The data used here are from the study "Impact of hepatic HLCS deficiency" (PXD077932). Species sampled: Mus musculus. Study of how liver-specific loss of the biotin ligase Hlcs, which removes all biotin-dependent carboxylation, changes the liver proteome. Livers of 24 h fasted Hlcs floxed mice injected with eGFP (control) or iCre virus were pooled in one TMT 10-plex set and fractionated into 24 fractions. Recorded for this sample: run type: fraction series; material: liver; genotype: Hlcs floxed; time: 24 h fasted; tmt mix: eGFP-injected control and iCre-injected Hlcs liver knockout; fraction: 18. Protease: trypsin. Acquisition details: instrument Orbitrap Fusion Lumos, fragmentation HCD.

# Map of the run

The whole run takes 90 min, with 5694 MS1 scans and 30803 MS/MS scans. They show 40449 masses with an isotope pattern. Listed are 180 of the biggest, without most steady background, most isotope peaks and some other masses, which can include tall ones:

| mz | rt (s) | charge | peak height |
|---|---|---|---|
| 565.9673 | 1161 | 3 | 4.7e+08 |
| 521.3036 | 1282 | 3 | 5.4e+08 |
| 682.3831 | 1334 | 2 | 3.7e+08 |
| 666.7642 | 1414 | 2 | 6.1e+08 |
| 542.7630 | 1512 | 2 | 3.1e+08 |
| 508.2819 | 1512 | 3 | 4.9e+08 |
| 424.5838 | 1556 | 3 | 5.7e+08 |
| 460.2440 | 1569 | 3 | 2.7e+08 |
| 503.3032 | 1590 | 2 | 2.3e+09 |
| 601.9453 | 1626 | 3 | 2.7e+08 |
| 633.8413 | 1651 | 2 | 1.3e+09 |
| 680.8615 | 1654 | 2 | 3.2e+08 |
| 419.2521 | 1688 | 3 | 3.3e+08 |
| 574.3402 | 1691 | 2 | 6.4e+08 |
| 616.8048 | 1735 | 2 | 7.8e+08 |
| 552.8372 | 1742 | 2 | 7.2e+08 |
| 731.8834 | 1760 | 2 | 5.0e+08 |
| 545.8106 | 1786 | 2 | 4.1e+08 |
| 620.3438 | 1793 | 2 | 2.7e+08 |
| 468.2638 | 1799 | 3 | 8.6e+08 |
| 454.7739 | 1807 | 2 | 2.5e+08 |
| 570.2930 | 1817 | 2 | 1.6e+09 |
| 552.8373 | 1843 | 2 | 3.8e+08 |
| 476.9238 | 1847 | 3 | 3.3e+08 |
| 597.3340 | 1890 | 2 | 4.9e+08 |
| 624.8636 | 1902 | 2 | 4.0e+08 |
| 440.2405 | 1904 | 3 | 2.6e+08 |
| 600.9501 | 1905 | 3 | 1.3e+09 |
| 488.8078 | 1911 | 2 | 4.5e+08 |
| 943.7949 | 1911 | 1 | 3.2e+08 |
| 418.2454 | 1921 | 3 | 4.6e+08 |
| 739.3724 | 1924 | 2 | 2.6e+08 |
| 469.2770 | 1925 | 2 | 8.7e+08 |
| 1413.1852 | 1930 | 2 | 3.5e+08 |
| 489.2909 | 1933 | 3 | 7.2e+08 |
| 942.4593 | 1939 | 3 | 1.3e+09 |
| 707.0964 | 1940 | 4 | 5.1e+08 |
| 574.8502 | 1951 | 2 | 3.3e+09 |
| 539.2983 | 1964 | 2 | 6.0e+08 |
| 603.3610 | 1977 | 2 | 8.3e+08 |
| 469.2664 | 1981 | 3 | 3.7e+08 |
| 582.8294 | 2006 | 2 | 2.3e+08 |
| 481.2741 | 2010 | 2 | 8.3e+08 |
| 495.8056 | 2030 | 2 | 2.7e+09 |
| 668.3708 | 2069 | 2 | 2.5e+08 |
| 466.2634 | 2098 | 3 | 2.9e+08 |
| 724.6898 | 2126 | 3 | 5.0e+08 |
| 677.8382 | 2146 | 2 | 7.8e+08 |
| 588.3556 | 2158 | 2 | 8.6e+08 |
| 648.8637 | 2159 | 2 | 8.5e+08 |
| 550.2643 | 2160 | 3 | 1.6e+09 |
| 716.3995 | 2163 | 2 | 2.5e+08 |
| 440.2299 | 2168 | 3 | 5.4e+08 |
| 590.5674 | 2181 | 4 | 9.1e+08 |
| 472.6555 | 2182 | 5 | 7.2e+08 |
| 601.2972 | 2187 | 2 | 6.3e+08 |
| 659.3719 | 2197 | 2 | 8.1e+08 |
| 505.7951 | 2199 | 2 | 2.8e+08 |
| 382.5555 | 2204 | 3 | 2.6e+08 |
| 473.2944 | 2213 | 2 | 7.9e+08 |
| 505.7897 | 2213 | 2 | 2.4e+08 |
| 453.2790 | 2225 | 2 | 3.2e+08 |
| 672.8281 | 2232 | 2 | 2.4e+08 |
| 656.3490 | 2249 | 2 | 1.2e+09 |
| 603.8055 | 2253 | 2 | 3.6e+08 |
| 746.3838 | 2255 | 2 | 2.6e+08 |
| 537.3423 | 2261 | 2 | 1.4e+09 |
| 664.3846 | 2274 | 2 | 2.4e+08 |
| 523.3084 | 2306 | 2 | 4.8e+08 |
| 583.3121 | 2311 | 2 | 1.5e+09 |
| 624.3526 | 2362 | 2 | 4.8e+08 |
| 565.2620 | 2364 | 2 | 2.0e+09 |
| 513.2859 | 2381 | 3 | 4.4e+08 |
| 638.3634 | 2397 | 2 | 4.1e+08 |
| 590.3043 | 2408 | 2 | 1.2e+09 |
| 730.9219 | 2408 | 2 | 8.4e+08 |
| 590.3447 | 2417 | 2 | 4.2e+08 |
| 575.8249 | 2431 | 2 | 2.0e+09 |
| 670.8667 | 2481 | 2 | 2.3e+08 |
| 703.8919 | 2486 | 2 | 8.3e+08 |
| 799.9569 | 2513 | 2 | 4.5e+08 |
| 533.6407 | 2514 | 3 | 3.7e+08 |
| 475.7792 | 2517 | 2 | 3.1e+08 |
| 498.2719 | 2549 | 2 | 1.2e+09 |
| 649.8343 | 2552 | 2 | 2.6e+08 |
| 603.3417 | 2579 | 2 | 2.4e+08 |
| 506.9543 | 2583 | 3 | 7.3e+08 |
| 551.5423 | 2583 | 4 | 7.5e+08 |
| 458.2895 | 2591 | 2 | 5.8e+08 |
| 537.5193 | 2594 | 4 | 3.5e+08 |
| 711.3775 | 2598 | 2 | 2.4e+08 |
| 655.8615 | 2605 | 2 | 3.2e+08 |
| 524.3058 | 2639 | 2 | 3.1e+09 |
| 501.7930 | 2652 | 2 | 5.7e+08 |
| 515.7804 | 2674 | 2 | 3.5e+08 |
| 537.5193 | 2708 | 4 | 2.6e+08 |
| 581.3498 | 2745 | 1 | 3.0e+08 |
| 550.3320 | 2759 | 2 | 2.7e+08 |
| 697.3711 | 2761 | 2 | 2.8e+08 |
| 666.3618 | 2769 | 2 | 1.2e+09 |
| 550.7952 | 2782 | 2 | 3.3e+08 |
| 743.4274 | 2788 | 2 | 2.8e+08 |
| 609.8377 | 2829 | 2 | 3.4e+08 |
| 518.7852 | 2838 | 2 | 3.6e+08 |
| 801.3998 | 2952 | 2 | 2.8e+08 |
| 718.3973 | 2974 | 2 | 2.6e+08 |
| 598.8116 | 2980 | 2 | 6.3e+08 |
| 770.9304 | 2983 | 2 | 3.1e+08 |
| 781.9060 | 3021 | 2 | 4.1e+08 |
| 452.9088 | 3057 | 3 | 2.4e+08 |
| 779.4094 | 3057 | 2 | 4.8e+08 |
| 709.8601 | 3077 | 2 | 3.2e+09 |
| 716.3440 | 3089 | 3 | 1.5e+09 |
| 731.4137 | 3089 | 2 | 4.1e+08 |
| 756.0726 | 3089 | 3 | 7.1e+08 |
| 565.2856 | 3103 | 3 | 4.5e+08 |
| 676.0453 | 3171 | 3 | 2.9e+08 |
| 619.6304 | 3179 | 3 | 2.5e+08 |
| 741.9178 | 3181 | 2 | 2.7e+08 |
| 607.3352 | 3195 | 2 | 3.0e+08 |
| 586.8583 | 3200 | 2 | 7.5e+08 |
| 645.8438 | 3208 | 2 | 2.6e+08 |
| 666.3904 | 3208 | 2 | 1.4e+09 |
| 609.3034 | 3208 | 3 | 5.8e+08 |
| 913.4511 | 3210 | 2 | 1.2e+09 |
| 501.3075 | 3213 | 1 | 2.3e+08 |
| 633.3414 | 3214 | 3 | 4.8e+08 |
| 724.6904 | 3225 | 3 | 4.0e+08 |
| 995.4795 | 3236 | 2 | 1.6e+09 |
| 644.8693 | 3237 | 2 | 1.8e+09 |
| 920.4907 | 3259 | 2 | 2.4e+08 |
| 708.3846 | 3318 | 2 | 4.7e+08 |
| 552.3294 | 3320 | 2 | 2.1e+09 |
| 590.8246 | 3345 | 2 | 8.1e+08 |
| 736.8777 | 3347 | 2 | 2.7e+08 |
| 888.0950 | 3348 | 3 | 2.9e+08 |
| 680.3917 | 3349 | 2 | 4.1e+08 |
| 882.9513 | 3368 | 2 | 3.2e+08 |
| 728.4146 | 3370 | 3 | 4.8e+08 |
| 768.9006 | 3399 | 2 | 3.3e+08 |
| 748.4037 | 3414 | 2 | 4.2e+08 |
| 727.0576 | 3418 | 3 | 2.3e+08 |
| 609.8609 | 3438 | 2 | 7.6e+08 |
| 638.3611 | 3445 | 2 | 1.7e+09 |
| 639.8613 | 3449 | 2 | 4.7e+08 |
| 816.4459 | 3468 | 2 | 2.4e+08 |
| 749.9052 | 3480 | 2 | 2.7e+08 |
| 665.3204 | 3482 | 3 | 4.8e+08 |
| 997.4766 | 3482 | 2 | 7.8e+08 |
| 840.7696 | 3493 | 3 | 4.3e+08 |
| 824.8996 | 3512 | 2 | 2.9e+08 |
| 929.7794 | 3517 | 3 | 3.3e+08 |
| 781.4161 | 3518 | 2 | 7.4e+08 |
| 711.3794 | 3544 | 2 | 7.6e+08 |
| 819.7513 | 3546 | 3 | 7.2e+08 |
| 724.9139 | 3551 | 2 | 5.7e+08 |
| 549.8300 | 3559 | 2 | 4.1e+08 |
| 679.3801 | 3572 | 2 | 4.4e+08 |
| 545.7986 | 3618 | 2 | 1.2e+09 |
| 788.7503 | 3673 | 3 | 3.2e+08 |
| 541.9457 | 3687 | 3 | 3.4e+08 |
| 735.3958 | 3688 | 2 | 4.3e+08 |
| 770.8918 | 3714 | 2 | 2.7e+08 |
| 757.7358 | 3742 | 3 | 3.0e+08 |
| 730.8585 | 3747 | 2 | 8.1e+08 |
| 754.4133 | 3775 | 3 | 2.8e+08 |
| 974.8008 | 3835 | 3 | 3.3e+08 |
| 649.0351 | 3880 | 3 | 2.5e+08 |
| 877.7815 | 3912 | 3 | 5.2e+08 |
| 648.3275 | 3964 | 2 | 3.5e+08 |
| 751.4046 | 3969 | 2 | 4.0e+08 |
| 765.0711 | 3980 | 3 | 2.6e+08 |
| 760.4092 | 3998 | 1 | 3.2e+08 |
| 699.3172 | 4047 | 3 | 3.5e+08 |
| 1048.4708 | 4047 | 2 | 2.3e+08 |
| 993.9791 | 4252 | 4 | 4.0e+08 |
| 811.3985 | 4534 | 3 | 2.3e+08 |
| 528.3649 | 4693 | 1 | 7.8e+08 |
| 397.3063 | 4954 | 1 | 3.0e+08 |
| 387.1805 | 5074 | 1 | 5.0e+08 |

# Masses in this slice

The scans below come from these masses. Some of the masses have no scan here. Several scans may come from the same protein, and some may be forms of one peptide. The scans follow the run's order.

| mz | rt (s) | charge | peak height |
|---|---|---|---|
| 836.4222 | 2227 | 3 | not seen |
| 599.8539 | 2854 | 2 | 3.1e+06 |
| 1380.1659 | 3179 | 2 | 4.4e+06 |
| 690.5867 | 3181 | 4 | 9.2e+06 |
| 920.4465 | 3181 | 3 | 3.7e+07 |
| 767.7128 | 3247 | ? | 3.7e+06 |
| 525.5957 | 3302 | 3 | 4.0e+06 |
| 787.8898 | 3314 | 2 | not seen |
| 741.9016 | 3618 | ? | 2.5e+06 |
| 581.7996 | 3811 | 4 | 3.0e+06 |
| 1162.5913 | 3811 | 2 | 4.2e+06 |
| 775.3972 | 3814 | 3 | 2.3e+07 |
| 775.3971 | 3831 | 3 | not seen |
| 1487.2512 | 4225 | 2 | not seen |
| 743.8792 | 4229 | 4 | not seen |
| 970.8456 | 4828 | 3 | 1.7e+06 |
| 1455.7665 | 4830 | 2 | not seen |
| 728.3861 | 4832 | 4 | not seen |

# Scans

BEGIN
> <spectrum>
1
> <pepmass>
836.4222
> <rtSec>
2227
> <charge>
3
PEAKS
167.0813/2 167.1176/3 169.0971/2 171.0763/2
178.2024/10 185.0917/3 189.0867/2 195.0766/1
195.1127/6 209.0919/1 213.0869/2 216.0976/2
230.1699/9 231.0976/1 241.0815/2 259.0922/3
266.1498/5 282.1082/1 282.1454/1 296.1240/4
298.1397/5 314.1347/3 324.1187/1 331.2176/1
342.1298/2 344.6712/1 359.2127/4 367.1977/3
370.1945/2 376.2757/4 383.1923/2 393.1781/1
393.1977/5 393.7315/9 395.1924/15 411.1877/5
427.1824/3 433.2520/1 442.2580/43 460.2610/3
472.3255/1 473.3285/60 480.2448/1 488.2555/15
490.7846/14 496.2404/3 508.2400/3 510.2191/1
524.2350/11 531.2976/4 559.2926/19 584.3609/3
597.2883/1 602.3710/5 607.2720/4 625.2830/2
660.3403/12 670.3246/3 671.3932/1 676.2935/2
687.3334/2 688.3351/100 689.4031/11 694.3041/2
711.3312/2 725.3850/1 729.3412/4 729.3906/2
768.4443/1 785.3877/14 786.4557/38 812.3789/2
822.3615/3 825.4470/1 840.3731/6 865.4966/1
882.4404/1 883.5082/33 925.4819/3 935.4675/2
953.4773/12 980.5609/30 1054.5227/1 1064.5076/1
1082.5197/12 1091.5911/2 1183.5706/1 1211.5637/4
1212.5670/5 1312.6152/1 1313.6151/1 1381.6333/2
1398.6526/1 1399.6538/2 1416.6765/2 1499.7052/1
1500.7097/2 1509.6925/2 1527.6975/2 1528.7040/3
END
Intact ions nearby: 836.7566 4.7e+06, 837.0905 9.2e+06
Marked peaks:
ion	m/z
y1+ +K[TMT6plex]	376.2757
y2+ +P	473.3285
y3+ +E	602.3710
y4+ +S	689.4031
y5+ +P	786.4557
y5++	393.7315
y6+ +P	883.5082
y6++	442.2580
y7+ +P	980.5609
y7++	490.7846
b1+ +[TMT6plex]-E	359.2127
b2+ +E	488.2555
b3+ +A	559.2926
b4+ +E	688.3351
b5+ +P	785.3877
b6+ +P	882.4404
b7+ +A	953.4773
b8+ +E	1082.5197
b9+ +E	1211.5637
b10+ +T	1312.6152
b11+ +S	1399.6538
b12+ +Q	1527.6975
y3-H2O+	584.3609
y4-H2O+	671.3932
y5-H2O+	768.4443
y6-H2O+	865.4966
y6-H2O++	433.2520
y8-NH3+	1091.5911
b4-H2O+	670.3246
b7-H2O+	935.4675
b8-H2O+	1064.5076
b11-H2O+	1381.6333
b12-H2O+	1509.6925
a1+	331.2176
a2+	460.2610
a3+	531.2976
a4+	660.3403
a7+	925.4819
a8+	1054.5227
a9+	1183.5706
a12+	1499.7052
int. PS-H2O	167.0813
int. PP-CO	167.1176
int. PA	169.0971
int. TS-H2O	171.0763
int. PS	185.0917
int. TS	189.0867
int. PP	195.1127
int. ET-H2O	213.0869
int. SQ	216.0976
int. ET	231.0976
int. EE-H2O	241.0815
int. EE	259.0922
int. PPA	266.1498
int. PPS	282.1454
int. PSE-H2O	296.1240
int. AEP	298.1397
int. PSE	314.1347
int. AEPP	395.1924
int. PPSE	411.1877
int. EAEP	427.1824
int. PPPSE	508.2400
int. PPAEE	524.2350
int. PPAEET	625.2830
cleaved tag	230.1699
b9+ M+1	1212.5670
b10+ M+1	1313.6151
a12+ M+1	1500.7097
b12+ M+1	1528.7040
Possible identities:
  [TMT6plex]-EEAEPPAEETSQPPPSEPK[TMT6plex] - 99%
From: Hypoxia up-regulated protein 1 (Hyou1, Q9JKR6)

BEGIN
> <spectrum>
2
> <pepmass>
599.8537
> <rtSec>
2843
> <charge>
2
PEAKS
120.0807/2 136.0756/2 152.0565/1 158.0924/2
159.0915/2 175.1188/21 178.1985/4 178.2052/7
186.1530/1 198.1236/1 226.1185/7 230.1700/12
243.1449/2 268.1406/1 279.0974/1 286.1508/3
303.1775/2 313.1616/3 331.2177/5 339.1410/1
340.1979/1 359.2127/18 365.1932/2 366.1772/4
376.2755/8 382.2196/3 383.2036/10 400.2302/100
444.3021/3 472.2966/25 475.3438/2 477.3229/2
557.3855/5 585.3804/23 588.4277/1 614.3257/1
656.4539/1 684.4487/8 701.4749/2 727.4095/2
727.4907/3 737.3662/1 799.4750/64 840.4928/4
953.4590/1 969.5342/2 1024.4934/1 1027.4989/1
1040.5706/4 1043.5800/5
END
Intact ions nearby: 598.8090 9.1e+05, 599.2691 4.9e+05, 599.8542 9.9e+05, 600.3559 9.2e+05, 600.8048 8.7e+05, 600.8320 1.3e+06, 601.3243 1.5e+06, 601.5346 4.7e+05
Marked peaks:
ion	m/z
y1+ +R	175.1188
y2+ +Q	303.1775
y3+ +P	400.2302
y5+ +VD	614.3257
y6+ +I	727.4095
y7+ +L	840.4928
b1+ +[TMT6plex]-E	359.2127
b2+ +L	472.2966
b3+ +I	585.3804
b4+ +V	684.4487
b5+ +D	799.4750
y1-NH3+	158.0924
y2-NH3+	286.1508
y3-H2O+	382.2196
y3-NH3+	383.2036
a1+	331.2177
a2+	444.3021
a3+	557.3855
a4+	656.4539
int. PQ-CO	198.1236
int. PQ	226.1185
cleaved tag	230.1700
Possible identities:
  [TMT6plex]-ELIVDPQR - 99%
From: Hypoxia up-regulated protein 1 (Hyou1, Q9JKR6)

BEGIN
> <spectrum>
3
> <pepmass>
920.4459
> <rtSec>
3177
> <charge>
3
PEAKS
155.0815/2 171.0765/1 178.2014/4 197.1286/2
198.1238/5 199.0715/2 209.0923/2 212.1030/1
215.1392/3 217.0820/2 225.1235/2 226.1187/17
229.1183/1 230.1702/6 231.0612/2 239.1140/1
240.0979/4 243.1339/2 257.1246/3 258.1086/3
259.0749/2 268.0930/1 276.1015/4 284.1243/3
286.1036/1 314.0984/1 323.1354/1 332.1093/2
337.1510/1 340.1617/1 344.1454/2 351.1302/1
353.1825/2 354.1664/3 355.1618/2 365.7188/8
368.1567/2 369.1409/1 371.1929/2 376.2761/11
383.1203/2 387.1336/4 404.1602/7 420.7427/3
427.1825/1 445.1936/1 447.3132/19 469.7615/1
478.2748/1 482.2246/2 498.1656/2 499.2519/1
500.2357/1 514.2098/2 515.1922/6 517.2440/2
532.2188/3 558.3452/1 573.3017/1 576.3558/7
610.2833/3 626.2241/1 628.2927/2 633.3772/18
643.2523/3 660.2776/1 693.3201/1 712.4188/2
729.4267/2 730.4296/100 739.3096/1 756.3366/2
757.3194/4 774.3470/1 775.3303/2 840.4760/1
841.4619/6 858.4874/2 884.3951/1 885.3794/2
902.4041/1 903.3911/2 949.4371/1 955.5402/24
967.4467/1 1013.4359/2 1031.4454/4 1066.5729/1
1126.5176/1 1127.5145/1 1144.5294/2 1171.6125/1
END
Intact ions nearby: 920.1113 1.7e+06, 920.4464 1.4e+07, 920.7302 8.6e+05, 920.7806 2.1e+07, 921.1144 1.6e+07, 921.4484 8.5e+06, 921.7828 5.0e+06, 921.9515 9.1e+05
Marked peaks:
ion	m/z
y1+ +K[TMT6plex]	376.2761
y2+ +A	447.3132
y3+ +E	576.3558
y4+ +G	633.3772
y5+ +P	730.4296
y5++	365.7188
y6+ +Q	858.4874
y7+ +P	955.5402
y7++	478.2748
y9+ +SE	1171.6125
b2+ +EL	243.1339
b4+ +EQ	500.2357
b5+ +Q	628.2927
b6+ +M[Oxidation]	775.3303
b7+ +Q	903.3911
b8+ +Q	1031.4454
b9+ +I	1144.5294
y3-H2O+	558.3452
y5-H2O+	712.4188
y6-H2O+	840.4760
y6-NH3+	841.4619
y6-H2O++	420.7427
y7-NH3++	469.7615
y8-H2O+	1066.5729
b2-H2O+	225.1235
b3-H2O+	354.1664
b4-H2O+	482.2246
b5-H2O+	610.2833
b6-H2O+	757.3194
b7-H2O+	885.3794
b8-CH4SO+	967.4467
b8-H2O+	1013.4359
b9-H2O+	1126.5176
b9-NH3+	1127.5145
a2+	215.1392
int. PG	155.0815
int. PQ-CO	198.1238
int. DT-H2O	199.0715
int. DT	217.0820
int. PQ	226.1187
int. LD	229.1183
int. DD	231.0612
int. EQ-H2O	240.0979
int. QQ	257.1246
int. EQ	258.1086
int. QM[Oxidation]	276.1015
int. PGE	284.1243
int. DDT-H2O	314.0984
int. DDT	332.1093
int. EPQ-H2O	337.1510
int. LDD	344.1454
int. LEQ-H2O	353.1825
int. EPQ	355.1618
int. LEQ	371.1929
int. QQM[Oxidation]	404.1602
int. LDDT	445.1936
int. LEQQ	499.2519
int. M[Oxidation]QQI	517.2440
int. QQM[Oxidation]Q	532.2188
cleaved tag	230.1702
Possible identities:
  ELEQQM[Oxidation]QQILDDTSEPQPGEAK[TMT6plex] - 98%
From: Carnitine O-palmitoyltransferase 1, liver isoform (Cpt1a, P97742)

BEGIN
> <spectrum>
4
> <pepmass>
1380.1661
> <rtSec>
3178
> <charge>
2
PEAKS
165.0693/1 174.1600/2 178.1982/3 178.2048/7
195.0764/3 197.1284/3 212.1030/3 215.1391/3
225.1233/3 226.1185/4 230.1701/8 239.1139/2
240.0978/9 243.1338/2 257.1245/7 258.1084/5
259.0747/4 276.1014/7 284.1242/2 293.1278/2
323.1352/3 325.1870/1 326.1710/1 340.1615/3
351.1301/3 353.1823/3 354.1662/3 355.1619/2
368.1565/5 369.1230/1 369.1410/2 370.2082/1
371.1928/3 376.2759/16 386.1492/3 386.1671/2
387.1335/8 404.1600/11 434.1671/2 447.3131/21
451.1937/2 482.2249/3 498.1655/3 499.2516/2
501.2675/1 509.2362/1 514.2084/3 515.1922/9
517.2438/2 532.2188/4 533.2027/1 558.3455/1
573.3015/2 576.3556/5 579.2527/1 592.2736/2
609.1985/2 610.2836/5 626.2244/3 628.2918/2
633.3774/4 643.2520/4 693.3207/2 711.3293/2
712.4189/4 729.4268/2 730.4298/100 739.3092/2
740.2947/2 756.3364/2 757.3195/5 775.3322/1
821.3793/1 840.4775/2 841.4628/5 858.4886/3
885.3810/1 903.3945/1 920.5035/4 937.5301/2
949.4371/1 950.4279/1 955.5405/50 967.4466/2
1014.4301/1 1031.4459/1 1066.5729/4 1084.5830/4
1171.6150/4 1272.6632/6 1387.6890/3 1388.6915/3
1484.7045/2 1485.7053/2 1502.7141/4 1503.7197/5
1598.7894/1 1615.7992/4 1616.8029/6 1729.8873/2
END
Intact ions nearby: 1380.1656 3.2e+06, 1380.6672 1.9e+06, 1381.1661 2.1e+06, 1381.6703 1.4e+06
Same neutral mass as scan 3, at another charge and at about the same time. The peaks in common include scan 3's y1+, y2+, y3+, y4+, y5+, y6+, y7+ and y9+.
Marked peaks:
ion	m/z
y1+ +K[TMT6plex]	376.2759
y2+ +A	447.3131
y3+ +E	576.3556
y4+ +G	633.3774
y5+ +P	730.4298
y6+ +Q	858.4886
y7+ +P	955.5405
y8+ +E	1084.5830
y9+ +S	1171.6150
y10+ +T	1272.6632
y11+ +D	1387.6890
y12+ +D	1502.7141
y13+ +L	1615.7992
b2+ +EL	243.1338
b5+ +EQQ	628.2918
b6+ +M[Oxidation]	775.3322
b7+ +Q	903.3945
b8+ +Q	1031.4459
y3-H2O+	558.3455
y5-H2O+	712.4189
y6-H2O+	840.4775
y6-NH3+	841.4628
y7-H2O+	937.5301
y8-H2O+	1066.5729
y12-H2O+	1484.7045
b2-H2O+	225.1233
b3-H2O+	354.1662
b4-H2O+	482.2249
b5-H2O+	610.2836
b6-CH4SO+	711.3293
b6-H2O+	757.3195
b7-H2O+	885.3810
b8-CH4SO+	967.4466
a2+	215.1391
int. PQ	226.1185
int. EQ-H2O	240.0978
int. QQ	257.1245
int. EQ	258.1084
int. QM[Oxidation]	276.1014
int. PGE	284.1242
int. LEQ-H2O	353.1823
int. EPQ	355.1619
int. EQQ-H2O	368.1565
int. QQI	370.2082
int. LEQ	371.1928
int. EQQ	386.1671
int. QQM[Oxidation]	404.1600
int. LEQQ	499.2516
int. PQPGE	509.2362
int. M[Oxidation]QQI	517.2438
int. QQM[Oxidation]Q	532.2188
int. EQQM[Oxidation]	533.2027
cleaved tag	230.1701
y11+ M+1	1388.6915
y12-H2O+ M+1	1485.7053
y12+ M+1	1503.7197
y13+ M+1	1616.8029
Possible identities:
  ELEQQM[Oxidation]QQILDDTSEPQPGEAK[TMT6plex] - 98%
From: Carnitine O-palmitoyltransferase 1, liver isoform (Cpt1a, P97742)

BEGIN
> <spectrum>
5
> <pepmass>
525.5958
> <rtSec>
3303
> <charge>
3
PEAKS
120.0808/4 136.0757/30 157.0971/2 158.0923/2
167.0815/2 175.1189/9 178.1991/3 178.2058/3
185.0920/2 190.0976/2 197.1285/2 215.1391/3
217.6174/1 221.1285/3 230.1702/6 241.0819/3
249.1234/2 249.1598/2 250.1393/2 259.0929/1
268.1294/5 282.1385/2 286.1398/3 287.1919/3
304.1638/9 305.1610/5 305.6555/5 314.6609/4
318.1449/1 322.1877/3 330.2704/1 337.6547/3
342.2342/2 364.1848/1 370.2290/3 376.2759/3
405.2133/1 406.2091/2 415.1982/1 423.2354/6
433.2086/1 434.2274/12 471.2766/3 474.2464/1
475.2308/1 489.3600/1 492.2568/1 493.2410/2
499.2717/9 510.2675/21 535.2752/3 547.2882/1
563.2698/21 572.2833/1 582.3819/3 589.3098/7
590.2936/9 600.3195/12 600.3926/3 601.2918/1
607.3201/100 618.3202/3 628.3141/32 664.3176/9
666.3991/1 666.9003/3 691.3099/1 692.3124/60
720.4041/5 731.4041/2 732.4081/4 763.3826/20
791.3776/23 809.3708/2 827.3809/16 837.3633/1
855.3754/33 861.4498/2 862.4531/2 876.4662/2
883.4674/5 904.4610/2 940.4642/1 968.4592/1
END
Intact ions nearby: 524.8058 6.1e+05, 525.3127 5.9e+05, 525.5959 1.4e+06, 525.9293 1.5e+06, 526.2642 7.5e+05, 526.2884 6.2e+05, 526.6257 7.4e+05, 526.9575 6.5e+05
Marked peaks:
ion	m/z
y1+ +R	175.1189
y2+ +F	322.1877
y3+ +T	423.2354
y4+ +S	510.2675
y5+ +P	607.3201
y5++	304.1638
y6+ +I	720.4041
y7+ +Y	883.4674
b1+ +[TMT6plex]-G	287.1919
b2+ +M[Oxidation]	434.2274
b3+ +E	563.2698
b4+ +E	692.3124
b5+ +Y	855.3754
b6+ +I	968.4592
y1-NH3+	158.0923
y2-NH3+	305.1610
y3-NH3+	406.2091
y4-H2O+	492.2568
y4-NH3+	493.2410
y5-H2O+	589.3098
y5-NH3+	590.2936
b2-CH4SO+	370.2290
b3-CH4SO+	499.2717
b4-CH4SO+	628.3141
b5-CH4SO+	791.3776
b5-H2O+	837.3633
b6-CH4SO+	904.4610
a3+	535.2752
a4+	664.3176
a5+	827.3809
a6+	940.4642
int. PS-CO	157.0971
int. PS-H2O	167.0815
int. PS	185.0920
int. TF-CO	221.1285
int. EE-H2O	241.0819
int. TF	249.1234
int. EE	259.0929
int. PST-H2O	268.1294
int. PST	286.1398
int. PSTF	433.2086
imm(F)	120.0808
imm(Y)	136.0757
cleaved tag	230.1702
Possible identities:
  [TMT6plex]-GM[Oxidation]EEYIPSTFR - 99%
From: N-acetyltransferase 8F1 (Nat8f1, Q9JIZ0)

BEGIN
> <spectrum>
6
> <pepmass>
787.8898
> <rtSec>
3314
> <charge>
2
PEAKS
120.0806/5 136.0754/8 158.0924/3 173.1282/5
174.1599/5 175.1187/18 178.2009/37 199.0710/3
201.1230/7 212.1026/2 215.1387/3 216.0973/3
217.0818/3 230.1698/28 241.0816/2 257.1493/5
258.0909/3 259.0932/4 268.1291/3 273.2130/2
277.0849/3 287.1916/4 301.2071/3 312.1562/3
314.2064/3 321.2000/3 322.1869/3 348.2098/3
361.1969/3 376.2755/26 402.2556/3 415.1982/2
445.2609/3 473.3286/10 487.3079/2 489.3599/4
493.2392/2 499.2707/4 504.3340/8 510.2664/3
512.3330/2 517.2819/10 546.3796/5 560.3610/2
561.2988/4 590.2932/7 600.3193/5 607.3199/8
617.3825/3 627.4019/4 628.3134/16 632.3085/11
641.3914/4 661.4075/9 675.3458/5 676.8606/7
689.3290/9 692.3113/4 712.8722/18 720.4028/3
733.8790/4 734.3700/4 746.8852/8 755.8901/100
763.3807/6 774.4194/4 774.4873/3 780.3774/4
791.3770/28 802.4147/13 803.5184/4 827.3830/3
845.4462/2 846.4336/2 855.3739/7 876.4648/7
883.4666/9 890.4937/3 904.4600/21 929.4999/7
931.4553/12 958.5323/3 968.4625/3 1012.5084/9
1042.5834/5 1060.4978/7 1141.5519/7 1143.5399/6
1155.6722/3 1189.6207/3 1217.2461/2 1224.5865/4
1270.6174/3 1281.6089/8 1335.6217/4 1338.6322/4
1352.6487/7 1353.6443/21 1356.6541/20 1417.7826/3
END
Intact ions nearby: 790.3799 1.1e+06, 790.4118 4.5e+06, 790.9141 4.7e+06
Same neutral mass as scan 5, in a different charge state and at about the same time. The peaks in common include scan 5's b5+, b6+, y1+, y2+, y4+, y5+, y6+ and y7+.
Marked peaks:
ion	m/z
y1+ +R	175.1187
y2+ +F	322.1869
y4+ +ST	510.2664
y5+ +P	607.3199
y6+ +I	720.4028
y7+ +Y	883.4666
y8+ +E	1012.5084
y9+ +E	1141.5519
b1+ +[TMT6plex]-G	287.1916
b4+ +M[Oxidation]EE	692.3113
b5+ +Y	855.3739
b6+ +I	968.4625
y1-NH3+	158.0924
y4-NH3+	493.2392
y5-NH3+	590.2932
y10-CH4SO+	1224.5865
b3-CH4SO+	499.2707
b4-CH4SO+	628.3134
b5-CH4SO+	791.3770
b6-CH4SO+	904.4600
a5+	827.3830
precursor-CH4SO++	755.8901
imm(F)	120.0806
imm(Y)	136.0754
cleaved tag	230.1698
Possible identities:
  [TMT6plex]-GM[Oxidation]EEYIPSTFR - 90%
From: N-acetyltransferase 8F1 (Nat8f1, Q9JIZ0)

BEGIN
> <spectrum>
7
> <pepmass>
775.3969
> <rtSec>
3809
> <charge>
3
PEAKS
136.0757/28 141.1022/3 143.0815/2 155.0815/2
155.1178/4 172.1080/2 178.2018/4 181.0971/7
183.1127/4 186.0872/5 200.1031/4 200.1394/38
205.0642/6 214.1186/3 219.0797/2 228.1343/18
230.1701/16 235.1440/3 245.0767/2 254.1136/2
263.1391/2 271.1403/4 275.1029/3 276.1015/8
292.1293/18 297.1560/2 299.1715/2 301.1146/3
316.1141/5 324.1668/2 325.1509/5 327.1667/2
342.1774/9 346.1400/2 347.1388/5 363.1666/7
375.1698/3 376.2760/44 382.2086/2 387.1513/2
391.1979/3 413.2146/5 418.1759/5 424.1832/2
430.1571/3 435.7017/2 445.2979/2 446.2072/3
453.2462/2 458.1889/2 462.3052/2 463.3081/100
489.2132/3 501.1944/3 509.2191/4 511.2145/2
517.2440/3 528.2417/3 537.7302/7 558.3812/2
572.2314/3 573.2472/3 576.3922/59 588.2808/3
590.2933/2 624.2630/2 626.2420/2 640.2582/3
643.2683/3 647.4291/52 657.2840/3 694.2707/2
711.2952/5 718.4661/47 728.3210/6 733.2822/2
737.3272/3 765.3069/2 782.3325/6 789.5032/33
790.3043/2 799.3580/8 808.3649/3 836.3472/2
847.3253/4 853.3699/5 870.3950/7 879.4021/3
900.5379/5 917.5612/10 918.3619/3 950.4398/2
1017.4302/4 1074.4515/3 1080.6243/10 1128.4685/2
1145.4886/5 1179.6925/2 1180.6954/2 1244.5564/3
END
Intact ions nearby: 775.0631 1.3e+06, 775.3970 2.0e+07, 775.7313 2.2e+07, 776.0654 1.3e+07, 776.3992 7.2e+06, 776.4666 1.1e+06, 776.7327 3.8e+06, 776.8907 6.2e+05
Marked peaks:
ion	m/z
y1+ +K[TMT6plex]	376.2760
y2+ +S	463.3081
y3+ +L	576.3922
y4+ +A	647.4291
y5+ +A	718.4661
y6+ +A	789.5032
y7+ +Q	917.5612
y8+ +Y	1080.6243
y9+ +V	1179.6925
b2+ +NI	228.1343
b3+ +N	342.1774
b4+ +A	413.2146
b5+ +D	528.2417
b6+ +E	657.2840
b7+ +A	728.3210
b8+ +A	799.3580
b9+ +A	870.3950
b10+ +M[Oxidation]	1017.4302
b11+ +G	1074.4515
b12+ +A	1145.4886
b13+ +V	1244.5564
y2-H2O+	445.2979
y3-H2O+	558.3812
y7-NH3+	900.5379
b3-H2O+	324.1668
b3-NH3+	325.1509
b5-NH3+	511.2145
b6-NH3+	640.2582
b7-NH3+	711.2952
b8-NH3+	782.3325
b9-NH3+	853.3699
b12-NH3+	1128.4685
a2+	200.1394
int. AA	143.0815
int. QA-CO	172.1080
int. NA	186.0872
int. QA	200.1031
int. M[Oxidation]G	205.0642
int. AAA	214.1186
int. AM[Oxidation]	219.0797
int. VY-CO	235.1440
int. DE	245.0767
int. VY	263.1391
int. QAA	271.1403
int. AM[Oxidation]G	276.1015
int. YQ	292.1293
int. INA	299.1715
int. NAD	301.1146
int. ADE	316.1141
int. AAM[Oxidation]G	347.1388
int. YQA	363.1666
int. M[Oxidation]GAV	375.1698
int. ADEA	387.1513
int. VYQ	391.1979
int. NADE	430.1571
imm(Y)	136.0757
cleaved tag	230.1701
y9+ M+1	1180.6954
Possible identities:
  NINADEAAAM[Oxidation]GAVYQAAALSK[TMT6plex] - 99%
From: Hypoxia up-regulated protein 1 (Hyou1, Q9JKR6)

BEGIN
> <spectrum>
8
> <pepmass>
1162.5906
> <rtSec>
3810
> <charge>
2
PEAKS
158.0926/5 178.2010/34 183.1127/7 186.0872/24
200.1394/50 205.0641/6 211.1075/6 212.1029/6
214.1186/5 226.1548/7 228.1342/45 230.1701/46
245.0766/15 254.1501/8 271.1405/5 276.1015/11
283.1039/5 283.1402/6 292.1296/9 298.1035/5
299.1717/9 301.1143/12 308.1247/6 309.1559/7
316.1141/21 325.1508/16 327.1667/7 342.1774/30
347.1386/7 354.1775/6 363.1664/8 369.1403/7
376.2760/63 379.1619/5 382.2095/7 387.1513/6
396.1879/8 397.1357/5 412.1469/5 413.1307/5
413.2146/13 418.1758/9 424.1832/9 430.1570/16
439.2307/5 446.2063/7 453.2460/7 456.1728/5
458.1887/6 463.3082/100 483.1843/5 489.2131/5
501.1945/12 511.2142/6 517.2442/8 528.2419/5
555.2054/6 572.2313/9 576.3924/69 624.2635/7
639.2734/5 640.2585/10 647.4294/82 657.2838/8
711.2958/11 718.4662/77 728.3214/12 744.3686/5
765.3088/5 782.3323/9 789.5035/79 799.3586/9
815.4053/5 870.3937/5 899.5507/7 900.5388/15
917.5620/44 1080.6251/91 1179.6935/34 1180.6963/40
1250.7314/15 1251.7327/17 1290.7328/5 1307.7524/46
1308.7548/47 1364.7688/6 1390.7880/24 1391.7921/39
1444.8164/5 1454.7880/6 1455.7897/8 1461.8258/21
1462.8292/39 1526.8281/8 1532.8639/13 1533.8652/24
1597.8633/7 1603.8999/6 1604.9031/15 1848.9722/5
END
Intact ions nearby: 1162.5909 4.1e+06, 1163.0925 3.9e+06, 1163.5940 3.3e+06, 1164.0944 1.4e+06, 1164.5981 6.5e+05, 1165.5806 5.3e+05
The same neutral mass as scan 7, at another charge and at about the same time. Recurring here: that scan's y2+, y3+, y4+, y5+, y6+, y7+, y8+ and y9+.
Marked peaks:
ion	m/z
y1+ +K[TMT6plex]	376.2760
y2+ +S	463.3082
y3+ +L	576.3924
y4+ +A	647.4294
y5+ +A	718.4662
y6+ +A	789.5035
y7+ +Q	917.5620
y8+ +Y	1080.6251
y9+ +V	1179.6935
y10+ +A	1250.7314
y11+ +G	1307.7524
y12+ +M[Oxidation]	1454.7880
b2+ +NI	228.1342
b3+ +N	342.1774
b4+ +A	413.2146
b5+ +D	528.2419
b6+ +E	657.2838
b7+ +A	728.3214
b8+ +A	799.3586
b9+ +A	870.3937
y7-H2O+	899.5507
y7-NH3+	900.5388
y11-NH3+	1290.7328
y12-CH4SO+	1390.7880
y13-CH4SO+	1461.8258
y14-CH4SO+	1532.8639
y15-CH4SO+	1603.8999
b2-NH3+	211.1075
b3-NH3+	325.1508
b4-NH3+	396.1879
b5-NH3+	511.2142
b6-H2O+	639.2734
b6-NH3+	640.2585
b7-NH3+	711.2958
b8-NH3+	782.3323
a2+	200.1394
int. NA-CO	158.0926
int. NA	186.0872
int. M[Oxidation]G	205.0641
int. AAA	214.1186
int. DE	245.0766
int. QAA	271.1405
int. AM[Oxidation]G	276.1015
int. YQ	292.1296
int. ADE-H2O	298.1035
int. INA	299.1717
int. NAD	301.1143
int. ADE	316.1141
int. AAM[Oxidation]G	347.1386
int. YQA	363.1664
int. ADEA	387.1513
int. NADE	430.1570
cleaved tag	230.1701
y9+ M+1	1180.6963
y10+ M+1	1251.7327
y11+ M+1	1308.7548
y12-CH4SO+ M+1	1391.7921
y12+ M+1	1455.7897
y14-CH4SO+ M+1	1533.8652
Possible identities:
  NINADEAAAM[Oxidation]GAVYQAAALSK[TMT6plex] - 99%
From: Hypoxia up-regulated protein 1 (Hyou1, Q9JKR6)

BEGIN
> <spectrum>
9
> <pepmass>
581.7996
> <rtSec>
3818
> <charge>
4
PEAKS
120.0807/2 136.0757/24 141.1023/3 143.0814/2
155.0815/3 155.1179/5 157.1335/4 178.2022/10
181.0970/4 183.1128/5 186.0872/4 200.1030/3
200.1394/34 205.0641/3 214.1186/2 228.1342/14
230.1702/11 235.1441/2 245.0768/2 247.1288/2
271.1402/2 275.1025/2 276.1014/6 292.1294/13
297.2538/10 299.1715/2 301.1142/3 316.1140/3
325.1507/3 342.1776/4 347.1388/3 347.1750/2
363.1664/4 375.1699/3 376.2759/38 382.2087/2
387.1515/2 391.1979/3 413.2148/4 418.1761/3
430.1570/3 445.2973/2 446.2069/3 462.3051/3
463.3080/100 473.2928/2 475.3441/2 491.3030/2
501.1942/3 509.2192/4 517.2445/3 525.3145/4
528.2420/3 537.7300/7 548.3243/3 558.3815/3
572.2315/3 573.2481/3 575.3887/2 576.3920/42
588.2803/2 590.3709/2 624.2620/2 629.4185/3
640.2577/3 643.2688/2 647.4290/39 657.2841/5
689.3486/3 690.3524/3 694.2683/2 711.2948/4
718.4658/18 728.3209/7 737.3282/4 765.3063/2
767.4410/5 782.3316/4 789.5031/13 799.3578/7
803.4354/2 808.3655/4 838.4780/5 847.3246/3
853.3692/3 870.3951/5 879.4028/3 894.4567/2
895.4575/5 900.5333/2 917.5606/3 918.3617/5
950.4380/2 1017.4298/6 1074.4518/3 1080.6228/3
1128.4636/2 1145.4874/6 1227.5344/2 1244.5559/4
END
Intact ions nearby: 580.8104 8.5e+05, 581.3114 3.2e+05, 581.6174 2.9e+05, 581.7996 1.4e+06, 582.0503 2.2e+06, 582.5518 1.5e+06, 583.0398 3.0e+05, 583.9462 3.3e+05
Same neutral mass as scan 7, at another charge and at about the same time. The peaks in common include scan 7's y1+, y2+, y3+, y4+, y5+, y6+, y7+ and y8+.
Marked peaks:
ion	m/z
y1+ +K[TMT6plex]	376.2759
y2+ +S	463.3080
y3+ +L	576.3920
y4+ +A	647.4290
y5+ +A	718.4658
y6+ +A	789.5031
y7+ +Q	917.5606
y8+ +Y	1080.6228
b2+ +NI	228.1342
b3+ +N	342.1776
b4+ +A	413.2148
b5+ +D	528.2420
b6+ +E	657.2841
b7+ +A	728.3209
b8+ +A	799.3578
b9+ +A	870.3951
b10+ +M[Oxidation]	1017.4298
b11+ +G	1074.4518
b12+ +A	1145.4874
b13+ +V	1244.5559
y2-H2O+	445.2973
y3-H2O+	558.3815
y4-H2O+	629.4185
y7-NH3+	900.5333
b3-NH3+	325.1507
b6-NH3+	640.2577
b7-NH3+	711.2948
b8-NH3+	782.3316
b9-NH3+	853.3692
b12-NH3+	1128.4636
b13-NH3+	1227.5344
a2+	200.1394
int. AA	143.0814
int. NA	186.0872
int. QA	200.1030
int. M[Oxidation]G	205.0641
int. AAA	214.1186
int. DE	245.0768
int. QAA	271.1402
int. AM[Oxidation]G	276.1014
int. YQ	292.1294
int. INA	299.1715
int. NAD	301.1142
int. ADE	316.1140
int. AAM[Oxidation]G	347.1388
int. YQA	363.1664
int. M[Oxidation]GAV	375.1699
int. ADEA	387.1515
int. VYQ	391.1979
int. NADE	430.1570
imm(Y)	136.0757
cleaved tag	230.1702
Possible identities:
  NINADEAAAM[Oxidation]GAVYQAAALSK[TMT6plex] - 99%
From: Hypoxia up-regulated protein 1 (Hyou1, Q9JKR6)

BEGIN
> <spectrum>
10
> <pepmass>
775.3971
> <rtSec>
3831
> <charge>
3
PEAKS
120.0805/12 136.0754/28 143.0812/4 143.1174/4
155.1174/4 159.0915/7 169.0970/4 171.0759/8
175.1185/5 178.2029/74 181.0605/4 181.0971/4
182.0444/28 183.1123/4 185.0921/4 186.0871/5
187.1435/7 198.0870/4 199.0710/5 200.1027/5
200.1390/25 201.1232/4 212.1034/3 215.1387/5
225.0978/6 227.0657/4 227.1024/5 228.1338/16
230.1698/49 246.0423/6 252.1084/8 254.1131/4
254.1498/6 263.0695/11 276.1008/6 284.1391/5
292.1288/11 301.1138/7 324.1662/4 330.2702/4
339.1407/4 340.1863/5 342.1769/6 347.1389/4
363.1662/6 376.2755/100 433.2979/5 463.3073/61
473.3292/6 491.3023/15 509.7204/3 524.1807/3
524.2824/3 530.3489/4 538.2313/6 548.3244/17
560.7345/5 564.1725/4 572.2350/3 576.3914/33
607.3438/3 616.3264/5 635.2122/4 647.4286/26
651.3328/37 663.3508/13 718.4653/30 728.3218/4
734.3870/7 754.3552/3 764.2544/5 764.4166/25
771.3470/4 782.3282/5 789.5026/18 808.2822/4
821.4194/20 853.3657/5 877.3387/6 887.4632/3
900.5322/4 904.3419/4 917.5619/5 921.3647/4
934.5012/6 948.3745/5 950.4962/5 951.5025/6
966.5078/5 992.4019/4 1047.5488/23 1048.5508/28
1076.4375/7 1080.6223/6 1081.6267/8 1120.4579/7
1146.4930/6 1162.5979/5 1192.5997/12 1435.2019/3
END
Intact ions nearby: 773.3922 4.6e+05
Same neutral mass as scan 9, at another charge and at about the same time. The peaks in common include that scan's y1+, y2+, y3+, y4+, y5+, y6+, y7+ and y8+.
Marked peaks:
ion	m/z
y1+ +K[TMT6plex]	376.2755
y2+ +S	463.3073
y3+ +L	576.3914
y4+ +A	647.4286
y5+ +A	718.4653
y6+ +A	789.5026
y7+ +Q	917.5619
y8+ +Y	1080.6223
b2+ +NI	228.1338
b3+ +N	342.1769
b7+	728.3218
y7-NH3+	900.5322
b3-H2O+	324.1662
b8-NH3+	782.3282
b9-NH3+	853.3657
a2+	200.1390
precursor++	1162.5979
int. AM[Oxidation]G	276.1008
int. NAD	301.1138
int. AAM[Oxidation]G	347.1389
int. YQA	363.1662
imm(Y)	136.0754
cleaved tag	230.1698
y8+ M+1	1081.6267
Possible identities:
  NINADEAAAM[Oxidation]GAVYQAAALSK[TMT6plex] - 99%
From: Hypoxia up-regulated protein 1 (Hyou1, Q9JKR6)

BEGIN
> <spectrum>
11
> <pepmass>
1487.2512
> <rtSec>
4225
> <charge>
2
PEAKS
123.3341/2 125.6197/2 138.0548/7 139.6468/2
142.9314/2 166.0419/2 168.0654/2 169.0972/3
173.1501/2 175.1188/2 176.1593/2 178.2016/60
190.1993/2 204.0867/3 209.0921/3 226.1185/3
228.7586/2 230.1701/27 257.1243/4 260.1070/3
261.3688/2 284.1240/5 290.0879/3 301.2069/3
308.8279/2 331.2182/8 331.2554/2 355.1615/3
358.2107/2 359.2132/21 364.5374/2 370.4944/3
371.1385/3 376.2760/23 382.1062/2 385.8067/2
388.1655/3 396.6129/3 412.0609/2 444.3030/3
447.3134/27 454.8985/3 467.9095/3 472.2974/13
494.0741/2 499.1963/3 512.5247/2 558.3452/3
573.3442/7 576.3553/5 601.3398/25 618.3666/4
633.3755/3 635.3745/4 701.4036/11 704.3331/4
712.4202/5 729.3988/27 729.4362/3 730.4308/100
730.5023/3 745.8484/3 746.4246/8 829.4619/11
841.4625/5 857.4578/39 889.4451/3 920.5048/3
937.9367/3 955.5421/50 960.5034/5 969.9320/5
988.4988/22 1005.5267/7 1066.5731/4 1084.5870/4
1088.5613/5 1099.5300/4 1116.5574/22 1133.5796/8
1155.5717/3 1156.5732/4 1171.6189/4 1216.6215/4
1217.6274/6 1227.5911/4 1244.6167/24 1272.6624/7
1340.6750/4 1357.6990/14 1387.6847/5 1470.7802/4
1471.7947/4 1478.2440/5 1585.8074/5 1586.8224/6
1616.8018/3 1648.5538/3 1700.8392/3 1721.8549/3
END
Marked peaks:
ion	m/z
y1+ +K[TMT6plex]	376.2760
y2+ +A	447.3134
y3+ +E	576.3553
y4+ +G	633.3755
y5+ +P	730.4308
y7+ +PQ	955.5421
y8+ +E	1084.5870
y9+ +S	1171.6189
y10+ +T	1272.6624
y11+ +D	1387.6847
b1+ +[TMT6plex]-E	359.2132
b2+ +L	472.2974
b3+ +E	601.3398
b4+ +Q	729.3988
b5+ +Q	857.4578
b6+ +M	988.4988
b7+ +Q	1116.5574
b8+ +Q	1244.6167
b9+ +I	1357.6990
b10+ +L	1470.7802
b11+ +D	1585.8074
b12+ +D	1700.8392
y3-H2O+	558.3452
y5-H2O+	712.4202
y6-NH3+	841.4625
y8-H2O+	1066.5731
b7-NH3+	1099.5300
b8-NH3+	1227.5911
b9-NH3+	1340.6750
a1+	331.2182
a2+	444.3030
a3+	573.3442
a4+	701.4036
a5+	829.4619
a6+	960.5034
a7+	1088.5613
a8+	1216.6215
precursor-NH3++	1478.2440
int. PQ	226.1185
int. QQ	257.1243
int. QM	260.1070
int. PGE	284.1240
int. EPQ	355.1615
int. QQM	388.1655
cleaved tag	230.1701
a8+ M+1	1217.6274
b10+ M+1	1471.7947
b11+ M+1	1586.8224
Possible identities:
  [TMT6plex]-ELEQQMQQILDDTSEPQPGEAK[TMT6plex] picked at isotope +1 - 99%
From: Carnitine O-palmitoyltransferase 1, liver isoform (Cpt1a, P97742)

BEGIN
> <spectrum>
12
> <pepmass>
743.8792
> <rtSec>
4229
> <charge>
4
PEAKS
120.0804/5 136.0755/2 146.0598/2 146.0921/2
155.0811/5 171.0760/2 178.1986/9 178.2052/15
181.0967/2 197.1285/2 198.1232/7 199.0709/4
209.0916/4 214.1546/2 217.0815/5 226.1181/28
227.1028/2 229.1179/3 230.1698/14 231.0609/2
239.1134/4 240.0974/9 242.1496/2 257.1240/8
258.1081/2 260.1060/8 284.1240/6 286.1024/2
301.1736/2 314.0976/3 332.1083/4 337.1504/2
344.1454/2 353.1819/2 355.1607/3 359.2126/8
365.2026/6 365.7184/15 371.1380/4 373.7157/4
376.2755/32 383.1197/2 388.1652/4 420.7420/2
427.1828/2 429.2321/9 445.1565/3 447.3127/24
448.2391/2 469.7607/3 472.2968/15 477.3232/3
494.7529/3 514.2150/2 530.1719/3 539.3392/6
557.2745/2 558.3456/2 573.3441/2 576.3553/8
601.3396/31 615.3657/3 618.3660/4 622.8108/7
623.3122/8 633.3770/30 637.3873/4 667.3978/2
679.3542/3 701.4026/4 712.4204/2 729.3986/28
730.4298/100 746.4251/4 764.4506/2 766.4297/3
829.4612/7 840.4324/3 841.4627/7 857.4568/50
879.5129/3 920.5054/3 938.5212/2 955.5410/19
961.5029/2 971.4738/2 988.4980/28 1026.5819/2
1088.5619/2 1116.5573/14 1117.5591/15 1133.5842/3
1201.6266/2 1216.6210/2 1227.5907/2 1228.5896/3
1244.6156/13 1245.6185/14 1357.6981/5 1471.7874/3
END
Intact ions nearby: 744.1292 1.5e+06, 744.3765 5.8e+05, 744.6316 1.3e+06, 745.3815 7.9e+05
Against scan 4, the neutral mass is about 213.17 Da heavier. The peaks in common include that scan's y1+, y2+, y3+, y4+, y5+ and y7+. Moved by the same mass: that scan's b6+ to 988.4980, b7+ to 1116.5573, b8+ to 1244.6156.
Marked peaks:
ion	m/z
y1+ +K[TMT6plex]	376.2755
y2+ +A	447.3127
y3+ +E	576.3553
y4+ +G	633.3770
y5+ +P	730.4298
y5++	365.7184
y7+ +PQ	955.5410
b1+ +[TMT6plex]-E	359.2126
b2+ +L	472.2968
b3+ +E	601.3396
b4+ +Q	729.3986
b5+ +Q	857.4568
b6+ +M	988.4980
b7+ +Q	1116.5573
b8+ +Q	1244.6156
b9+ +I	1357.6981
y3-H2O+	558.3456
y4-H2O+	615.3657
y5-H2O+	712.4204
y6-NH3+	841.4627
y6-H2O++	420.7420
y7-NH3+	938.5212
y7-NH3++	469.7607
b5-NH3+	840.4324
b6-NH3+	971.4738
b8-NH3+	1227.5907
a3+	573.3441
a4+	701.4026
a5+	829.4612
a7+	1088.5619
a8+	1216.6210
int. PG	155.0811
int. PQ-CO	198.1232
int. DT-H2O	199.0709
int. EP-H2O	209.0916
int. QI-CO	214.1546
int. DT	217.0815
int. PQ	226.1181
int. EP	227.1028
int. LD	229.1179
int. DD	231.0609
int. EQ-H2O	240.0974
int. QI	242.1496
int. QQ	257.1240
int. EQ	258.1081
int. QM	260.1060
int. PGE	284.1240
int. DDT-H2O	314.0976
int. DDT	332.1083
int. EPQ-H2O	337.1504
int. LDD	344.1454
int. EPQ	355.1607
int. QQM	388.1652
cleaved tag	230.1698
b7+ M+1	1117.5591
b8-NH3+ M+1	1228.5896
b8+ M+1	1245.6185
Possible identities:
  [TMT6plex]-ELEQQMQQILDDTSEPQPGEAK[TMT6plex] - 99%
From: Carnitine O-palmitoyltransferase 1, liver isoform (Cpt1a, P97742)

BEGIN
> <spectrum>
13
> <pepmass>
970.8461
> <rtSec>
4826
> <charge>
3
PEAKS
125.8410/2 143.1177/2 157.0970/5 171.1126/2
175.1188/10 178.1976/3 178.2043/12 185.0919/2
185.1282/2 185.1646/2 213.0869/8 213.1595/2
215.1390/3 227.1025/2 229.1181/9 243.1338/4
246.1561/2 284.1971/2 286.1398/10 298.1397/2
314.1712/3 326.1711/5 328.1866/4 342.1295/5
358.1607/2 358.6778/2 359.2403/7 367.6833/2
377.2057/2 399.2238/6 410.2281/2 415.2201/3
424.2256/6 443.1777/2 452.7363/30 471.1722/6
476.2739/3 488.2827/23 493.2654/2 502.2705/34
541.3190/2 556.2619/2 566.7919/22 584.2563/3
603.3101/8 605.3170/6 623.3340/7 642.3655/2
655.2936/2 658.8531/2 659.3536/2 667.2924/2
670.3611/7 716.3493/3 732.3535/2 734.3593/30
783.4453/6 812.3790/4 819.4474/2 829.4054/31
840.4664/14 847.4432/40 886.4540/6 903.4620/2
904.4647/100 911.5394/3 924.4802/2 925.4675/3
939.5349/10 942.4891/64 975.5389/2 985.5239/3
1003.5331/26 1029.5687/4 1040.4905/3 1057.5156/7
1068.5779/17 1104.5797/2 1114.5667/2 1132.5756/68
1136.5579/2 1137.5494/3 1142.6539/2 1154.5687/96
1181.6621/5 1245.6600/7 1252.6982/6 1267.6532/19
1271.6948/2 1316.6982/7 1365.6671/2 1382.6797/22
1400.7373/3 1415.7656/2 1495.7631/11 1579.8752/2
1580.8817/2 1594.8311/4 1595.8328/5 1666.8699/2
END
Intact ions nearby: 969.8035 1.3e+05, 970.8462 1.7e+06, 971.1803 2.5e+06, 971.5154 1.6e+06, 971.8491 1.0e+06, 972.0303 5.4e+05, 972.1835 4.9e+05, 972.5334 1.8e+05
Marked peaks:
ion	m/z
y1+ +R	175.1188
y2+ +A	246.1561
y3+ +L	359.2403
y4+ +E	488.2827
y5+ +D	603.3101
y6+ +E	732.3535
y7+ +P	829.4054
y8+ +L	942.4891
y9+ +D	1057.5156
y10+ +P	1154.5687
y11+ +L	1267.6532
y12+ +D	1382.6797
y13+ +L	1495.7631
y14+ +V	1594.8311
b1+ +[TMT6plex]-M[Oxidation]	377.2057
b2+ +V	476.2739
b3+ +E	605.3170
b4+ +E	734.3593
b5+ +I	847.4432
b6+ +G	904.4647
b7+ +V	1003.5331
b8+ +E	1132.5756
b9+ +L	1245.6600
b10+ +A	1316.6982
b11+ +V	1415.7656
y7-NH3+	812.3790
y8-H2O+	924.4802
y8-NH3+	925.4675
y9-NH3+	1040.4905
y10-H2O+	1136.5579
y10-NH3+	1137.5494
b3-CH4SO+	541.3190
b4-CH4SO+	670.3611
b4-H2O+	716.3493
b5-CH4SO+	783.4453
b6-CH4SO+	840.4664
b6-H2O+	886.4540
b7-CH4SO+	939.5349
b7-H2O+	985.5239
b8-CH4SO+	1068.5779
b8-H2O+	1114.5667
b9-CH4SO+	1181.6621
b10-CH4SO+	1252.6982
b13-CH4SO+	1579.8752
a5+	819.4474
a7+	975.5389
a8+	1104.5797
int. IG-CO	143.1177
int. GV	157.0970
int. IG	171.1126
int. PD-CO	185.0919
int. LA	185.1282
int. VL-CO	185.1646
int. PD	213.0869
int. VL	213.1595
int. EI-CO	215.1390
int. PE	227.1025
int. VE	229.1181
int. EI	243.1338
int. LAV	284.1971
int. GVE	286.1398
int. ELA	314.1712
int. DLP	326.1711
int. VLD	328.1866
int. PED	342.1295
int. VEE	358.1607
int. EIGV	399.2238
int. PEDE	471.1722
int. PEDEL	584.2563
int. PEDELA	655.2936
int. PDLPED	667.2924
b13-CH4SO+ M+1	1580.8817
y14+ M+1	1595.8328
Possible identities:
  [TMT6plex]-M[Oxidation]VEEIGVELAVLDLPDLPEDELAR - 99%
From: Hypoxia up-regulated protein 1 (Hyou1, Q9JKR6)

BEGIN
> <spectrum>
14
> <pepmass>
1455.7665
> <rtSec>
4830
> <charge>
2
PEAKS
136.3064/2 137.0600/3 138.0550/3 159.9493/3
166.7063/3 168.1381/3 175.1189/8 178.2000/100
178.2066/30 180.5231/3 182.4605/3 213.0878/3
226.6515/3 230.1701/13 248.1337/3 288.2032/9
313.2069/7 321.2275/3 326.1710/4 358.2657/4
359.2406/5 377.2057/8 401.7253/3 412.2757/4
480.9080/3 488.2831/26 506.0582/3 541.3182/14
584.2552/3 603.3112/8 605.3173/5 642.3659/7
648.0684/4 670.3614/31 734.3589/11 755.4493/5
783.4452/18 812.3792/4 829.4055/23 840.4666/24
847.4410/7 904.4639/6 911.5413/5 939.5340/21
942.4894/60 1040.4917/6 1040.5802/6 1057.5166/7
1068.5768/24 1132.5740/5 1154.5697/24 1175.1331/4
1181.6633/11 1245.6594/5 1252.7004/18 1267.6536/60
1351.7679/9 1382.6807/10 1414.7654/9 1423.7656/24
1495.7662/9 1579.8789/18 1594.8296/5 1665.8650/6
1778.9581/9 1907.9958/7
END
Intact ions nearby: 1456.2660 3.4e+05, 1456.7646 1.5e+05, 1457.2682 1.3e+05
Same neutral mass as scan 13, in a different charge state and at about the same time. Shared peaks include that scan's y7+, y8+, y9+, y10+, y11+, y12+, y13+ and y14+.
Marked peaks:
ion	m/z
y1+ +R	175.1189
y3+ +LA	359.2406
y4+ +E	488.2831
y5+ +D	603.3112
y7+ +PE	829.4055
y8+ +L	942.4894
y9+ +D	1057.5166
y10+ +P	1154.5697
y11+ +L	1267.6536
y12+ +D	1382.6807
y13+ +L	1495.7662
y14+ +V	1594.8296
y15+ +A	1665.8650
y16+ +L	1778.9581
y17+ +E	1907.9958
b1+ +[TMT6plex]-M[Oxidation]	377.2057
b3+ +VE	605.3173
b4+ +E	734.3589
b5+ +I	847.4410
b6+ +G	904.4639
b8+ +VE	1132.5740
b9+ +L	1245.6594
y7-NH3+	812.3792
y9-NH3+	1040.4917
b2-CH4SO+	412.2757
b3-CH4SO+	541.3182
b4-CH4SO+	670.3614
b5-CH4SO+	783.4452
b6-CH4SO+	840.4666
b7-CH4SO+	939.5340
b8-CH4SO+	1068.5768
b9-CH4SO+	1181.6633
b10-CH4SO+	1252.7004
b11-CH4SO+	1351.7679
b13-CH4SO+	1579.8789
precursor-CH4SO++	1423.7656
int. PD	213.0878
int. DLP	326.1710
int. PEDEL	584.2552
cleaved tag	230.1701
Possible identities:
  [TMT6plex]-M[Oxidation]VEEIGVELAVLDLPDLPEDELAR - 99%
From: Hypoxia up-regulated protein 1 (Hyou1, Q9JKR6)

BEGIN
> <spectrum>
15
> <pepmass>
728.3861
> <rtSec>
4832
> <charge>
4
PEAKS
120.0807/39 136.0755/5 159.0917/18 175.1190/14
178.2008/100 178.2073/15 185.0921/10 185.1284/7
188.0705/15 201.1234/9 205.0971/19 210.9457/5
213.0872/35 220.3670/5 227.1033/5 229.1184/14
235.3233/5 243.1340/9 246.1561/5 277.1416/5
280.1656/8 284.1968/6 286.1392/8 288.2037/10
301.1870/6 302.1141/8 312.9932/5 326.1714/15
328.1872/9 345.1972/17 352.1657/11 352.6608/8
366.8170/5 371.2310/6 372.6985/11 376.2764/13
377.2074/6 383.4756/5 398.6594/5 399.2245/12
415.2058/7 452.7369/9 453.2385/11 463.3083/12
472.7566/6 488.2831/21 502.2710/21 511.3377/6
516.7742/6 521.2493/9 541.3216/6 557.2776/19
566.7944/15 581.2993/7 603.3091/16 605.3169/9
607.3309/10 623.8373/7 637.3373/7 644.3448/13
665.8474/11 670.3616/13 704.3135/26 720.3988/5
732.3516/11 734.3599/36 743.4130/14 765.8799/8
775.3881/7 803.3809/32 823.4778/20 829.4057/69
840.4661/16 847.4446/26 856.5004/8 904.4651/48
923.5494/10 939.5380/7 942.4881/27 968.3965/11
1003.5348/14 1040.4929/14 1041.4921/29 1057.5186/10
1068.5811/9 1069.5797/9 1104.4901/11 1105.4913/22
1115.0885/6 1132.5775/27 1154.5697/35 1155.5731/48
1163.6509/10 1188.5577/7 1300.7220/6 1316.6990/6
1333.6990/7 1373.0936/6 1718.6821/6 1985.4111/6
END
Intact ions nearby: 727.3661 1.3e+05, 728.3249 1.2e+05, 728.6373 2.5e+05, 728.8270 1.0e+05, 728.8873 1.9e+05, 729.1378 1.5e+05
Same neutral mass as scan 13, at another charge and at about the same time. Recurring here: scan 13's y2+, y4+, y5+, y6+, y7+, y8+, y9+ and y10+.
Marked peaks:
ion	m/z
y1+ +R	175.1190
y2+ +A	246.1561
y4+ +EL	488.2831
y5+ +D	603.3091
y6+ +E	732.3516
y7+ +P	829.4057
y7++	415.2058
y8+ +L	942.4881
y9+ +D	1057.5186
y10+ +P	1154.5697
b1+ +[TMT6plex]-M[Oxidation]	377.2074
b3+ +VE	605.3169
b4+ +E	734.3599
b5+ +I	847.4446
b6+ +G	904.4651
b7+ +V	1003.5348
b8+ +E	1132.5775
b10+ +LA	1316.6990
y9-NH3+	1040.4929
b3-CH4SO+	541.3216
b4-CH4SO+	670.3616
b6-CH4SO+	840.4661
b7-CH4SO+	939.5380
b8-CH4SO+	1068.5811
int. LAV	284.1968
int. GVE	286.1392
int. DLP	326.1714
int. VLD	328.1872
int. EIGV	399.2245
b8-CH4SO+ M+1	1069.5797
y10+ M+1	1155.5731
Possible identities:
  [TMT6plex]-M[Oxidation]VEEIGVELAVLDLPDLPEDELAR - 99%
From: Hypoxia up-regulated protein 1 (Hyou1, Q9JKR6)

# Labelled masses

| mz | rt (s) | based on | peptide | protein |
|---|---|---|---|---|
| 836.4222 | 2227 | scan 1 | [TMT6plex]-EEAEPPAEETSQPPPSEPK[TMT6plex] | Hyou1 |
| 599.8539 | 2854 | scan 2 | [TMT6plex]-ELIVDPQR | Hyou1 |
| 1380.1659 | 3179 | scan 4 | ELEQQM[Oxidation]QQILDDTSEPQPGEAK[TMT6plex] | Cpt1a |
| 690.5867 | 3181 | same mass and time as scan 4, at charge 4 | ELEQQM[Oxidation]QQILDDTSEPQPGEAK[TMT6plex] | Cpt1a |
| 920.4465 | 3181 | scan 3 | ELEQQM[Oxidation]QQILDDTSEPQPGEAK[TMT6plex] | Cpt1a |
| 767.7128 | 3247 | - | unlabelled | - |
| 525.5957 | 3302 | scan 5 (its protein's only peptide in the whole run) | [TMT6plex]-GM[Oxidation]EEYIPSTFR | Nat8f1 (rests on one peptide) |
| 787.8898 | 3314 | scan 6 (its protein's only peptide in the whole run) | [TMT6plex]-GM[Oxidation]EEYIPSTFR | Nat8f1 (rests on one peptide) |
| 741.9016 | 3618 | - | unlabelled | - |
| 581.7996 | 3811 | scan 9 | NINADEAAAM[Oxidation]GAVYQAAALSK[TMT6plex] | Hyou1 |
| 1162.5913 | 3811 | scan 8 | NINADEAAAM[Oxidation]GAVYQAAALSK[TMT6plex] | Hyou1 |
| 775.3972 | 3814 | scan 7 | NINADEAAAM[Oxidation]GAVYQAAALSK[TMT6plex] | Hyou1 |
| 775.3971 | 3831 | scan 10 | NINADEAAAM[Oxidation]GAVYQAAALSK[TMT6plex] | Hyou1 |
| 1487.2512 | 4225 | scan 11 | [TMT6plex]-ELEQQMQQILDDTSEPQPGEAK[TMT6plex] picked at isotope +1 | Cpt1a |
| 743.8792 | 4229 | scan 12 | [TMT6plex]-ELEQQMQQILDDTSEPQPGEAK[TMT6plex] | Cpt1a |
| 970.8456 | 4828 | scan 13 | [TMT6plex]-M[Oxidation]VEEIGVELAVLDLPDLPEDELAR | Hyou1 |
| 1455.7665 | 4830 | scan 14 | [TMT6plex]-M[Oxidation]VEEIGVELAVLDLPDLPEDELAR | Hyou1 |
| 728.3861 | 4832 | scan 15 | [TMT6plex]-M[Oxidation]VEEIGVELAVLDLPDLPEDELAR | Hyou1 |

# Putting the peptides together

- Scans 1, 2, 7, 8, 9, 10, 13, 14 and 15: 4 peptides of Hypoxia up-regulated protein 1 (Hyou1, Q9JKR6). These scans cover residues 124-131, 408-428, 624-642 and 695-718 of its 999 residues.